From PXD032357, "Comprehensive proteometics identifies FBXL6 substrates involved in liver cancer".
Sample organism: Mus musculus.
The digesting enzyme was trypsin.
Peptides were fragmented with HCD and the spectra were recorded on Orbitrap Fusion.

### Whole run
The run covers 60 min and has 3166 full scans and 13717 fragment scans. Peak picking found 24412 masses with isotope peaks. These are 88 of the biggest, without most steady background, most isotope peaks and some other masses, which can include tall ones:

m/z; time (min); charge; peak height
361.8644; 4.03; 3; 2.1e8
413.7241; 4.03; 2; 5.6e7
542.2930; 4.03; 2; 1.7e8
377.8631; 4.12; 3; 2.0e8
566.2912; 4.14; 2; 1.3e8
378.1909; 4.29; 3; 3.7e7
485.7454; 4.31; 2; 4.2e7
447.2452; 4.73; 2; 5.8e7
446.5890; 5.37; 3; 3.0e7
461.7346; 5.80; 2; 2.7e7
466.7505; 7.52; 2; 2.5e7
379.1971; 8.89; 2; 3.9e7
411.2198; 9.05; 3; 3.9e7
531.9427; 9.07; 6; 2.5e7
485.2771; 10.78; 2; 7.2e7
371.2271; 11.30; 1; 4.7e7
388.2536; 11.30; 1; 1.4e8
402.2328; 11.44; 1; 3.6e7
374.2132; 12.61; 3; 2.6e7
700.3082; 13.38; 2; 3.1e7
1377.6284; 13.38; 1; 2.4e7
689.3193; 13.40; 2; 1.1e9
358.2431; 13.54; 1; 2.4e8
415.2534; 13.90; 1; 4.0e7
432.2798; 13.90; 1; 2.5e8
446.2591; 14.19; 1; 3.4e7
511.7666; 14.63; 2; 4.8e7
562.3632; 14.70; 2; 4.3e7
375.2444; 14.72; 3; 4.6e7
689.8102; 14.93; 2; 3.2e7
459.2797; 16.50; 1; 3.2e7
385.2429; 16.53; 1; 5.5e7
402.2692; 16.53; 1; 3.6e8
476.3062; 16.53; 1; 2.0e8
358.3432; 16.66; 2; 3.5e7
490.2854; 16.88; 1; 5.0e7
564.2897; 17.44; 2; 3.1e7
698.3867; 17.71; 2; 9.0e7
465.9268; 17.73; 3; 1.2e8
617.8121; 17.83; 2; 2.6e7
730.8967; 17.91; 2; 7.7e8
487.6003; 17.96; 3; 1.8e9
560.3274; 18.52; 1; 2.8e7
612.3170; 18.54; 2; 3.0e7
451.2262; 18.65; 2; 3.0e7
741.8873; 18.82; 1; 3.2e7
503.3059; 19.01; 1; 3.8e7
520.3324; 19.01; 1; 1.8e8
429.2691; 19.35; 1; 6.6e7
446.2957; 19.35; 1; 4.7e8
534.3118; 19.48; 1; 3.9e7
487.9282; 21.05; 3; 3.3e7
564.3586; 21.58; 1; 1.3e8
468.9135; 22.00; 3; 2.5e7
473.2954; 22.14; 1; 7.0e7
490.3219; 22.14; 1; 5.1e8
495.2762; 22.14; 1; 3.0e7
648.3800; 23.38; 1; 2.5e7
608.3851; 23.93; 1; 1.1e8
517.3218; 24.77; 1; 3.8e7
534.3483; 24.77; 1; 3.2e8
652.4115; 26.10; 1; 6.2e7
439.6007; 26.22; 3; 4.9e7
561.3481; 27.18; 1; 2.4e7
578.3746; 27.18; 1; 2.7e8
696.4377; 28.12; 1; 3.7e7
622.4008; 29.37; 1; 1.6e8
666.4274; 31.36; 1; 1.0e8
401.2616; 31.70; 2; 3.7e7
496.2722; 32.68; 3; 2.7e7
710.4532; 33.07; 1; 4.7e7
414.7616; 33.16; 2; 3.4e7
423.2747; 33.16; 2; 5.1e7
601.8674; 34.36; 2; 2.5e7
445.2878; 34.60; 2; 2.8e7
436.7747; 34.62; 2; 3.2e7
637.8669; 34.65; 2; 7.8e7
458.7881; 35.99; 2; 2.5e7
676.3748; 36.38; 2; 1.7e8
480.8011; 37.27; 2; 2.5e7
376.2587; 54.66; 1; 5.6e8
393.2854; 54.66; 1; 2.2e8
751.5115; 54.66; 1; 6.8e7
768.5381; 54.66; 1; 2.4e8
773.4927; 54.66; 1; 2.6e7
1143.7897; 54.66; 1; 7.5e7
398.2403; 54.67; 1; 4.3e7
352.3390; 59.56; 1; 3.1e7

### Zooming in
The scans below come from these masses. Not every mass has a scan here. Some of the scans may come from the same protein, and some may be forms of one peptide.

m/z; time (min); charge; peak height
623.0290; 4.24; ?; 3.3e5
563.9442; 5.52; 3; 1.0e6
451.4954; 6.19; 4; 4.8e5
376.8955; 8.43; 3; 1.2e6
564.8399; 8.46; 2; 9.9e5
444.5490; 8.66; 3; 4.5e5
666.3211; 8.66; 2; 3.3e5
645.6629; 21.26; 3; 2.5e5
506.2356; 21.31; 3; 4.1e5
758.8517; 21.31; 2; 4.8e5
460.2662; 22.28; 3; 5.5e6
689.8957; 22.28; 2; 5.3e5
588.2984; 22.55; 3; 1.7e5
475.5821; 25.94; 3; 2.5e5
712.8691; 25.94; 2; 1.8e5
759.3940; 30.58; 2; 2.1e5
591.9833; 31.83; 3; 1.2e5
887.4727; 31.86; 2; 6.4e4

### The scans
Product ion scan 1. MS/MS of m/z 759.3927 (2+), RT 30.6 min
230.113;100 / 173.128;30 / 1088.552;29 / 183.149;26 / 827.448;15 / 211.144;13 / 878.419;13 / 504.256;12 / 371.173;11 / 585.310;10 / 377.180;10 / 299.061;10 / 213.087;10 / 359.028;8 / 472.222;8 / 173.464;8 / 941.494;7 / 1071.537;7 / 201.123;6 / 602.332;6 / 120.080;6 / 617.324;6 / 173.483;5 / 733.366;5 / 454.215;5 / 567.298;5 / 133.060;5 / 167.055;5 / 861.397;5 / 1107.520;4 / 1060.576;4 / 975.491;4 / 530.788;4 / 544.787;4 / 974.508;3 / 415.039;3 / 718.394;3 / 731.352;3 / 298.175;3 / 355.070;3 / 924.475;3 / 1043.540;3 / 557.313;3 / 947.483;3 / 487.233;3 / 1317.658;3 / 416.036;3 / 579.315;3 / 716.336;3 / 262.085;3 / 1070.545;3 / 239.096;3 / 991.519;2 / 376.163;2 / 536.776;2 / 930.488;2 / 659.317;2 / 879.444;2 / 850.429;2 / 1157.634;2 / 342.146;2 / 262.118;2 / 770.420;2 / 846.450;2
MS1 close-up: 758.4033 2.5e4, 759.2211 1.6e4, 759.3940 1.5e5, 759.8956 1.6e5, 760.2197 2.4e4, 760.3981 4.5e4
Best candidate: SIPIC(+57.02)TLK(+114.04)NFPN
Estimated probability: 0.99
From: Ubiquitin-like modifier-activating enzyme 1 (Uba1, Q02053) (or a close relative)
Labelled peaks: 133.060 (y1); 230.113 (y2); 377.180 (y3); 733.366 (y5); 846.450 (y6); 947.483 (y7); 1107.520 (y8); 1317.658 (y10); 201.123 (b2); 298.175 (b3); 213.087 (y2-NH3); 716.336 (y5-NH3); 173.128 (a2); 371.173 (int PIC(+57.02)); 472.222 (int PIC(+57.02)T); 504.256 (int K(+114.04)NF); 120.080 (imm(F))

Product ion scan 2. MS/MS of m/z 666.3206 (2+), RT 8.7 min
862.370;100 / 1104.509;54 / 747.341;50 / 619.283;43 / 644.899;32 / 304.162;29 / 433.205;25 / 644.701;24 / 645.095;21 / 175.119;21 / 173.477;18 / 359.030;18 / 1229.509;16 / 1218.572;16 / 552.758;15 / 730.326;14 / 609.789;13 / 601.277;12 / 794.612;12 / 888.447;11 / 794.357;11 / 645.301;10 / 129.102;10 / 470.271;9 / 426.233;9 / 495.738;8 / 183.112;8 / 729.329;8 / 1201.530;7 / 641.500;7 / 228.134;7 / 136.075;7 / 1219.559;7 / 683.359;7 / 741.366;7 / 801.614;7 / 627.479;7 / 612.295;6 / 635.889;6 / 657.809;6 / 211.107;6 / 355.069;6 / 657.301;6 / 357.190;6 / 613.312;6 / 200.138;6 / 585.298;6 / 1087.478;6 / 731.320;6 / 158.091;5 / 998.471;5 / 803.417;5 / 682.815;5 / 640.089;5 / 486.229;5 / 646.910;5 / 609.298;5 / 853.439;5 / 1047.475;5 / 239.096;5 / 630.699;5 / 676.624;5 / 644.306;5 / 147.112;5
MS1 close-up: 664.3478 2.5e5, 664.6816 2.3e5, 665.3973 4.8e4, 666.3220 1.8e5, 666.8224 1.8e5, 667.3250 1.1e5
Best candidate: LNK(+114.04)DQWEER
Estimated probability: 0.99
From: Moesin (Msn, P26041)
Labelled peaks: 175.119 (y1); 304.162 (y2); 433.205 (y3); 619.283 (y4); 747.341 (y5); 862.370 (y6); 1104.509 (y7); 552.758 (y7^2); 228.134 (b2); 470.271 (b3); 585.298 (b4); 158.091 (y1-NH3); 601.277 (y4-H2O); 729.329 (y5-H2O); 1087.478 (y7-NH3); 1201.530 (y8-NH3); 211.107 (b2-NH3); 200.138 (a2); 657.809 (precursor-NH3^2); 357.190 (int NK(+114.04)); 486.229 (int K(+114.04)DQ)

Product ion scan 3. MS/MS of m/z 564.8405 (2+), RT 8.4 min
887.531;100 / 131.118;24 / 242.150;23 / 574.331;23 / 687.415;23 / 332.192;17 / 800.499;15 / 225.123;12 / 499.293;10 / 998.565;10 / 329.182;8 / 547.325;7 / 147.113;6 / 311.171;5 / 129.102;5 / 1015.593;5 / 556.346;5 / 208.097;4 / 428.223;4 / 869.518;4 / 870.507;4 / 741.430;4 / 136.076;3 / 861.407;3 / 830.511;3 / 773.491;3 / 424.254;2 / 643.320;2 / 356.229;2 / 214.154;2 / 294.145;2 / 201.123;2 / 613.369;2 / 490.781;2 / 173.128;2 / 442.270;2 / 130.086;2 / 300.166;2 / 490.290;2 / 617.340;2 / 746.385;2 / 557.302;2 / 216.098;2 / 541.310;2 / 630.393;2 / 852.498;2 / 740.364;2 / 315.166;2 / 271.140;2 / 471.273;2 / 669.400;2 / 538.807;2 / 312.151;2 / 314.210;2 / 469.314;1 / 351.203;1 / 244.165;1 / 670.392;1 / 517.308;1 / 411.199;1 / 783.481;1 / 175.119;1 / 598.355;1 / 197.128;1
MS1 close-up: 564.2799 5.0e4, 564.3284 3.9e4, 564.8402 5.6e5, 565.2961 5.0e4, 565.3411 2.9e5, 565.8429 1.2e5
Best candidate: LQSLLK(+114.04)GQK
Estimated probability: 0.99
From: Aldehyde dehydrogenase family 3 member A2 (Aldh3a2, P47740)
Labelled peaks: 147.113 (y1); 332.192 (y3); 574.331 (y4); 687.415 (y5); 800.499 (y6); 887.531 (y7); 1015.593 (y8); 242.150 (b2); 329.182 (b3); 442.270 (b4); 129.102 (y1-H2O); 130.086 (y1-NH3); 315.166 (y3-NH3); 557.302 (y4-NH3); 670.392 (y5-NH3); 869.518 (y7-H2O); 870.507 (y7-NH3); 998.565 (y8-NH3); 499.293 (y8-H2O^2); 225.123 (b2-NH3); 311.171 (b3-H2O); 424.254 (b4-H2O); 214.154 (a2); 173.128 (int SL-CO); 201.123 (int SL); 216.098 (int QS); 300.166 (int K(+114.04)G); 314.210 (int SLL); 356.229 (int LK(+114.04)); 428.223 (int K(+114.04)GQ); 469.314 (int LLK(+114.04)); 541.310 (int LK(+114.04)GQ); 556.346 (int SLLK(+114.04))

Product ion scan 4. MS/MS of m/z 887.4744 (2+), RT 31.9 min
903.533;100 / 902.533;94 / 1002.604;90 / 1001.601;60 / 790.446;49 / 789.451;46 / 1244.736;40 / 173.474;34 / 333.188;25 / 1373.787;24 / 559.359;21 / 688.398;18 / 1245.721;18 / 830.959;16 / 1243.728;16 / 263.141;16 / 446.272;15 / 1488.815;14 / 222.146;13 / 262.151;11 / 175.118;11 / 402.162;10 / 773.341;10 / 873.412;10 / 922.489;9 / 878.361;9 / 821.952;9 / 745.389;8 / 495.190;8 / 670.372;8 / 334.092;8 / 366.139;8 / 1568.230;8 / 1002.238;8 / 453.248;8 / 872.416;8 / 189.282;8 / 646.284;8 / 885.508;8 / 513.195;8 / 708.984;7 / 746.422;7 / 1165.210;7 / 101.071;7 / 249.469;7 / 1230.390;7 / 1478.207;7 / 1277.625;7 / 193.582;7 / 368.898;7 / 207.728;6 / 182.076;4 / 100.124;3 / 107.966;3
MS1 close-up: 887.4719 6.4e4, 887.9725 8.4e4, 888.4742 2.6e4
Best candidate: GAGTDEK(+114.04)VLTEIIASR
Estimated probability: 0.99
From: Annexin A5 (Anxa5, P48036)
Labelled peaks: 175.118 (y1); 262.151 (y2); 333.188 (y3); 446.272 (y4); 559.359 (y5); 688.398 (y6); 789.451 (y7); 902.533 (y8); 1001.601 (y9); 1243.728 (y10); 402.162 (b5); 773.341 (b7); 872.416 (b8); 885.508 (y8-NH3); 513.195 (b6-H2O); 101.071 (a2); 903.533 (y8+i)

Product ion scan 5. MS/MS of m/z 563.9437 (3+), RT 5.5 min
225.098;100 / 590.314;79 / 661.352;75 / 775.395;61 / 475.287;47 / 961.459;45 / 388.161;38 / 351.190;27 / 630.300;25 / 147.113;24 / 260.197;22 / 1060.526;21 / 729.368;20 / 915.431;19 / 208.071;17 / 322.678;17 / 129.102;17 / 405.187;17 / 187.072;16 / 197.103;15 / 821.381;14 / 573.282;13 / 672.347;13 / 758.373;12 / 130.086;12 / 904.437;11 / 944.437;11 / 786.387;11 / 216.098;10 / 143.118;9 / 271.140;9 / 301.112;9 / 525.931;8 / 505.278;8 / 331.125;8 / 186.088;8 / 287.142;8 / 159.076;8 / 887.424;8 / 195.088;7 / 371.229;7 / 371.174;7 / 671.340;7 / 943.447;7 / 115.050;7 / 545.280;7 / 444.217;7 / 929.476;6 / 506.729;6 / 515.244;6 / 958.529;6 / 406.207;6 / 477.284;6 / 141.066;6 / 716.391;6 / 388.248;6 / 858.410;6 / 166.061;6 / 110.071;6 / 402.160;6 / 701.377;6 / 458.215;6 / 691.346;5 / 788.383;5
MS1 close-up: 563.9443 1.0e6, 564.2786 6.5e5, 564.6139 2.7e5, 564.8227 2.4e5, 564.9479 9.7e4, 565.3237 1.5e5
Best candidate: SHYK(+114.04)VGENADSQIK
Estimated probability: 0.99
From: Histone H1.0 (H1-0, P10922)
Labelled peaks: 147.113 (y1); 260.197 (y2); 475.287 (y4); 590.314 (y5); 661.352 (y6); 775.395 (y7); 904.437 (y8); 961.459 (y9); 1060.526 (y10); 225.098 (b2); 388.161 (b3); 630.300 (b4); 729.368 (b5); 786.387 (b6); 915.431 (b7); 458.215 (b7^2); 515.244 (b8^2); 129.102 (y1-H2O); 130.086 (y1-NH3); 371.229 (y3-NH3); 573.282 (y5-NH3); 758.373 (y7-NH3); 943.447 (y9-H2O); 944.437 (y9-NH3); 506.729 (b8-NH3^2); 197.103 (a2); 701.377 (a5); 159.076 (int GE-CO); 186.088 (int NA); 187.072 (int GE); 216.098 (int SQ); 301.112 (int GEN); 331.125 (int DSQ); 402.160 (int ADSQ); 406.207 (int YK(+114.04)); 505.278 (int YK(+114.04)V); 110.071 (imm(H))

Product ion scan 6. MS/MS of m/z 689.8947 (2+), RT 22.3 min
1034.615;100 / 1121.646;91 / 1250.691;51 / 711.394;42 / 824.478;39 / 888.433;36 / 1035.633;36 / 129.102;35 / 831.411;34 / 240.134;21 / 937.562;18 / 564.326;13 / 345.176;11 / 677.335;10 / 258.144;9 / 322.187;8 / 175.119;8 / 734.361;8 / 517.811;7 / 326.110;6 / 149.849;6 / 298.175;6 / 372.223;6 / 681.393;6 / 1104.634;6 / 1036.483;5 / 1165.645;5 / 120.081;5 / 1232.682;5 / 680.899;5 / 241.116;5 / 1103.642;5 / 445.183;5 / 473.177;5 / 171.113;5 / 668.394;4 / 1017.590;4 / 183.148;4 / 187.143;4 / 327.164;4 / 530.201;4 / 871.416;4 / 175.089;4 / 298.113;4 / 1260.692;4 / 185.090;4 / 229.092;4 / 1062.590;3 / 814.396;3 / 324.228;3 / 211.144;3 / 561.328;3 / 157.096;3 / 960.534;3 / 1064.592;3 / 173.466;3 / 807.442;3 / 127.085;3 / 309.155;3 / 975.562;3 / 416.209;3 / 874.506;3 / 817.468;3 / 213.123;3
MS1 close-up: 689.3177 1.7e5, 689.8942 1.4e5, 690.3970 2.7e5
Best candidate: KESPLLFK(+114.04)FR
Estimated probability: 0.99
From: Moesin (Msn, P26041)
Labelled peaks: 175.119 (y1); 322.187 (y2); 564.326 (y3); 711.394 (y4); 824.478 (y5); 937.562 (y6); 1034.615 (y7); 517.811 (y7^2); 1121.646 (y8); 561.328 (y8^2); 1250.691 (y9); 258.144 (b2); 345.176 (b3); 668.394 (b6); 1017.590 (y7-NH3); 1103.642 (y8-H2O); 1232.682 (y9-H2O); 240.134 (b2-H2O); 241.116 (b2-NH3); 327.164 (b3-H2O); 157.096 (int SP-CO); 183.148 (int PL-CO); 185.090 (int SP); 211.144 (int PL); 298.175 (int SPL); 324.228 (int PLL); 120.081 (imm(F))
Looks chimeric with: GGGGNFGPGPGSNFR, charge 2, m/z 689.32; its peaks: 229.092 (b4); 677.335 (y6); 734.361 (y7); 831.411 (y8); 888.433 (y9)

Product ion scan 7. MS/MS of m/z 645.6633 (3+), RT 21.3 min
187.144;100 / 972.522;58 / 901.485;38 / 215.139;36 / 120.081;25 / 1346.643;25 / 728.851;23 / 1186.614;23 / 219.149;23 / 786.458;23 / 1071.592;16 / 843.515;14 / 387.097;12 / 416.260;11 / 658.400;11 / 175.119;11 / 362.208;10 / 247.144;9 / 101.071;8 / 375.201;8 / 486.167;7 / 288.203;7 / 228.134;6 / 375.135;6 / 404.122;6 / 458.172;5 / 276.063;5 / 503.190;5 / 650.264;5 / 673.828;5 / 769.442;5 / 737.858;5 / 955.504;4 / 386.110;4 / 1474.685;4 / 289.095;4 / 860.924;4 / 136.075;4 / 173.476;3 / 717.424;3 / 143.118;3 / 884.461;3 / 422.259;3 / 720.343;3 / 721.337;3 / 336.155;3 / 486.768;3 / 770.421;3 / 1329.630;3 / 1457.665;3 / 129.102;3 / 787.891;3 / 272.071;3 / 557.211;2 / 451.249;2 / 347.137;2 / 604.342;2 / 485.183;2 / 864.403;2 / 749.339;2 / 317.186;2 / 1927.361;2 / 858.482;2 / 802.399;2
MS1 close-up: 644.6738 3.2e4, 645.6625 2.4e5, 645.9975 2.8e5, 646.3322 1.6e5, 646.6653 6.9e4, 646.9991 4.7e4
Best candidate: TLFVQC(+57.02)DVADQK(+114.04)QLR
Estimated probability: 0.99
From: 15-hydroxyprostaglandin dehydrogenase [NAD(+)] (Hpgd, Q8VCC1)
Labelled peaks: 175.119 (y1); 288.203 (y2); 416.260 (y3); 658.400 (y4); 786.458 (y5); 901.485 (y6); 451.249 (y6^2); 972.522 (y7); 486.768 (y7^2); 1071.592 (y8); 1186.614 (y9); 1346.643 (y10); 673.828 (y10^2); 737.858 (y11^2); 860.924 (y13^2); 215.139 (b2); 362.208 (b3); 884.461 (y6-NH3); 955.504 (y7-NH3); 1329.630 (y10-NH3); 728.851 (y11-H2O^2); 187.144 (a2); 219.149 (int FV-CO); 228.134 (int VQ); 247.144 (int FV); 276.063 (int C(+57.02)D); 289.095 (int QC(+57.02)); 375.135 (int C(+57.02)DV); 375.201 (int FVQ); 404.122 (int QC(+57.02)D); 503.190 (int VQC(+57.02)D); 101.071 (imm(Q)); 120.081 (imm(F))

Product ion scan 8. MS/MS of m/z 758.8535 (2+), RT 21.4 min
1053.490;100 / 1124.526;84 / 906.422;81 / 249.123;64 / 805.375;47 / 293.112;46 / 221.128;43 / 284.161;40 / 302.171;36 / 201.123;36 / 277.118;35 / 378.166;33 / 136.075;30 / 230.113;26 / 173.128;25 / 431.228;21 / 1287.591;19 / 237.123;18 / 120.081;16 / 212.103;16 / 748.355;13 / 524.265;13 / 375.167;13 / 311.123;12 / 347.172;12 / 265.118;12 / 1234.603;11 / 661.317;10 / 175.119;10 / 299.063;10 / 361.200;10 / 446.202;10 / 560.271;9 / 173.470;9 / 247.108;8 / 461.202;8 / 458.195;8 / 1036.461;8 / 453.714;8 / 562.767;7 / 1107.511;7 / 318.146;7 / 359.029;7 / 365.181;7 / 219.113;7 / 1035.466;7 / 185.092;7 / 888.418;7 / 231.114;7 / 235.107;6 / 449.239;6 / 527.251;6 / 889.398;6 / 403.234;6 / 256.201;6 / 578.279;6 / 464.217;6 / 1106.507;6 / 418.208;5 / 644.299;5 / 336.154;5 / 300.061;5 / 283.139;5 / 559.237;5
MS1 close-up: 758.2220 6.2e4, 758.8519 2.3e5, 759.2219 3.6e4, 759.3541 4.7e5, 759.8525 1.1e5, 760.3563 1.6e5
Best candidate: GATYAFTGSHYWR
Estimated probability: 0.99
From: Hemopexin (Hpx, Q91X72)
Labelled peaks: 175.119 (y1); 361.200 (y2); 524.265 (y3); 661.317 (y4); 748.355 (y5); 805.375 (y6); 906.422 (y7); 453.714 (y7^2); 1053.490 (y8); 527.251 (y8^2); 1124.526 (y9); 562.767 (y9^2); 1287.591 (y10); 644.299 (y10^2); 230.113 (b3); 464.217 (b5); 888.418 (y7-H2O); 889.398 (y7-NH3); 1036.461 (y8-NH3); 1106.507 (y9-H2O); 212.103 (b3-H2O); 375.167 (b4-H2O); 446.202 (b5-H2O); 219.113 (int AF); 221.128 (int FT-CO); 231.114 (int FT-H2O); 235.107 (int YA); 237.123 (int TY-CO); 247.108 (int TY-H2O); 249.123 (int FT); 265.118 (int TY); 318.146 (int ATY-H2O); 336.154 (int ATY); 120.081 (imm(F)); 136.075 (imm(Y)); 1107.511 (y9-H2O+i)

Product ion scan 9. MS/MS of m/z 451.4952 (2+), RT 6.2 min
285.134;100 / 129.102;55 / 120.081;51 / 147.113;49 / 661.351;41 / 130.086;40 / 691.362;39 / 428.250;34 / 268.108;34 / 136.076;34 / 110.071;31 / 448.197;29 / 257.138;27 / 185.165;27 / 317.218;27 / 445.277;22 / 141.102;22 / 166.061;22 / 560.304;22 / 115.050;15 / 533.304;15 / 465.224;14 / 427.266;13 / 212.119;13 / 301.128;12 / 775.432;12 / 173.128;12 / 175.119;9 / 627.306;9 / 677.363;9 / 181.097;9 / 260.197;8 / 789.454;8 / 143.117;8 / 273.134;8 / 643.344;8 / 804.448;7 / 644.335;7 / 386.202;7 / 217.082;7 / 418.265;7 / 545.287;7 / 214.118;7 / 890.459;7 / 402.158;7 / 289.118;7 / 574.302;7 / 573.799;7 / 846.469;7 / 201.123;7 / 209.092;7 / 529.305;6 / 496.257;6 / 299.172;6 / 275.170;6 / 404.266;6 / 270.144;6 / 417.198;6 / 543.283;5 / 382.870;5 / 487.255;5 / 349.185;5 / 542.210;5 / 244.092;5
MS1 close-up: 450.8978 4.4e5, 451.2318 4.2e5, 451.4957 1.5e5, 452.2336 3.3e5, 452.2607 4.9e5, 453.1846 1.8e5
Best candidate: unidentified

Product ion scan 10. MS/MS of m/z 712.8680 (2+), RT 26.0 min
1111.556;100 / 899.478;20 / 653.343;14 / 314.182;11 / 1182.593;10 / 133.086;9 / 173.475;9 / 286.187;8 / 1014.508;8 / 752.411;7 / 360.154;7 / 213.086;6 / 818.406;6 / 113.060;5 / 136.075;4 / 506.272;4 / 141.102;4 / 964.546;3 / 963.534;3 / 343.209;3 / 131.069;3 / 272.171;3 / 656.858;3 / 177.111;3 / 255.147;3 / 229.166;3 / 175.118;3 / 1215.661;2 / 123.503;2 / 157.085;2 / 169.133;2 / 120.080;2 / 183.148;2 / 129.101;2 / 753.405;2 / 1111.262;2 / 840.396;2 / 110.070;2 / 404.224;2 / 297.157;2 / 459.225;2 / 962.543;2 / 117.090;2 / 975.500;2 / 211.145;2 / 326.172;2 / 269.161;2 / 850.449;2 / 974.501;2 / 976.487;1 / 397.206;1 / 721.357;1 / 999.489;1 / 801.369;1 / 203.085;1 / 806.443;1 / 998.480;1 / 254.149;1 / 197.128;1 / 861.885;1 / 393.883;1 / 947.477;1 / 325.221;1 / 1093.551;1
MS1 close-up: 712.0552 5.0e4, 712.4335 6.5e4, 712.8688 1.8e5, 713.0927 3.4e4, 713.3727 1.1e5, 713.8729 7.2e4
Best candidate: K(+114.04)APDFVFYAPR
Estimated probability: 0.99
From: Moesin (Msn, P26041) (or a close relative)
Labelled peaks: 175.118 (y1); 272.171 (y2); 343.209 (y3); 506.272 (y4); 653.343 (y5); 752.411 (y6); 899.478 (y7); 1014.508 (y8); 1111.556 (y9); 1182.593 (y10); 314.182 (b2); 255.147 (y2-NH3); 1093.551 (y9-H2O); 297.157 (b2-NH3); 286.187 (a2); 213.086 (int PD); 360.154 (int PDF); 459.225 (int PDFV); 120.080 (imm(F)); 136.075 (imm(Y))

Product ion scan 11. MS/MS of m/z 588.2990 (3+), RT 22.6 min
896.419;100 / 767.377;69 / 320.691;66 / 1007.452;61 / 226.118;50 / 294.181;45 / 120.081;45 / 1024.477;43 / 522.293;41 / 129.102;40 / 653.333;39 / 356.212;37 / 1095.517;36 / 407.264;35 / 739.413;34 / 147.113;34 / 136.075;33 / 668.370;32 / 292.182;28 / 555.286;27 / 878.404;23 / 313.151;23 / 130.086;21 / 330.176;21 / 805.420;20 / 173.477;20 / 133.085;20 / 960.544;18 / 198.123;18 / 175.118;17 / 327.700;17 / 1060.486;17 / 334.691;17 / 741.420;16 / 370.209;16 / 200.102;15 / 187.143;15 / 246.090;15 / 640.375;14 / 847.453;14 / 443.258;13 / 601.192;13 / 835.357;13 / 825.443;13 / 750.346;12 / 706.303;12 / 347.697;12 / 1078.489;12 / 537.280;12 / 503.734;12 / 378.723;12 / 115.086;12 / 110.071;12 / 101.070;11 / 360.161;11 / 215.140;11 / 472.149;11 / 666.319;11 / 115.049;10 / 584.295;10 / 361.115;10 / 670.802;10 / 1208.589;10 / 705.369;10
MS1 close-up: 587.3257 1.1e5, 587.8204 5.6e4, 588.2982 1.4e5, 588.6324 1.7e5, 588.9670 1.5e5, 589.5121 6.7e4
Best candidate: PQSK(+114.04)LAQENMDLFK
Estimated probability: 0.99
From: Catenin alpha-1 (Ctnna1, P26231)
Labelled peaks: 147.113 (y1); 294.181 (y2); 407.264 (y3); 522.293 (y4); 653.333 (y5); 767.377 (y6); 896.419 (y7); 1024.477 (y8); 1095.517 (y9); 1208.589 (y10); 226.118 (b2); 313.151 (b3); 555.286 (b4); 668.370 (b5); 334.691 (b5^2); 739.413 (b6); 370.209 (b6^2); 129.102 (y1-H2O); 130.086 (y1-NH3); 750.346 (y6-NH3); 878.404 (y7-H2O); 1007.452 (y8-NH3); 503.734 (y8-H2O^2); 1078.489 (y9-NH3); 537.280 (b4-H2O); 198.123 (a2); 640.375 (a5); 200.102 (int AQ); 246.090 (int NM); 330.176 (int SK(+114.04)); 360.161 (int MDL); 361.115 (int NMD); 443.258 (int SK(+114.04)L); 101.070 (imm(Q)); 120.081 (imm(F))

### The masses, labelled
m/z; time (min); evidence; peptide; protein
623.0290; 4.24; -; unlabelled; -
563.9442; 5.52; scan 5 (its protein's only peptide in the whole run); SHYK(+114.04)VGENADSQIK; H1-0 (rests on one peptide)
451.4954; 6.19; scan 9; unlabelled; -
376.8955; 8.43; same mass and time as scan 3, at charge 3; LQSLLK(+114.04)GQK; Aldh3a2
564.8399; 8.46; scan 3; LQSLLK(+114.04)GQK; Aldh3a2
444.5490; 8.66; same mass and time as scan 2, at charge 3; LNK(+114.04)DQWEER; Msn
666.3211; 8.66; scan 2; LNK(+114.04)DQWEER; Msn
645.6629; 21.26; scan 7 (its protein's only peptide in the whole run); TLFVQC(+57.02)DVADQK(+114.04)QLR; Hpgd (rests on one peptide)
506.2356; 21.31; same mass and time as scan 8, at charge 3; GATYAFTGSHYWR; Hpx
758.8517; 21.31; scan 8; GATYAFTGSHYWR; Hpx
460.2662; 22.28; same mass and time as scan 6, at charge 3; KESPLLFK(+114.04)FR; Msn
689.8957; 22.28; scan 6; KESPLLFK(+114.04)FR; Msn
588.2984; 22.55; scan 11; PQSK(+114.04)LAQENMDLFK; Ctnna1
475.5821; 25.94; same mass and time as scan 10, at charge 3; K(+114.04)APDFVFYAPR; Msn (or a close relative)
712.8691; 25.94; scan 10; K(+114.04)APDFVFYAPR; Msn (or a close relative)
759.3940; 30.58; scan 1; SIPIC(+57.02)TLK(+114.04)NFPN; Uba1 (or a close relative)
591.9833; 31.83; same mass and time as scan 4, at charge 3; GAGTDEK(+114.04)VLTEIIASR; Anxa5
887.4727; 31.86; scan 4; GAGTDEK(+114.04)VLTEIIASR; Anxa5

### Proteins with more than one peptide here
- Scans 2, 6 and 10: 3 peptides of Moesin (Msn, P26041). These scans cover residues 72-81, 163-171 and 263-273 of its 577 residues. 1 of the peptides could also come from a close relative.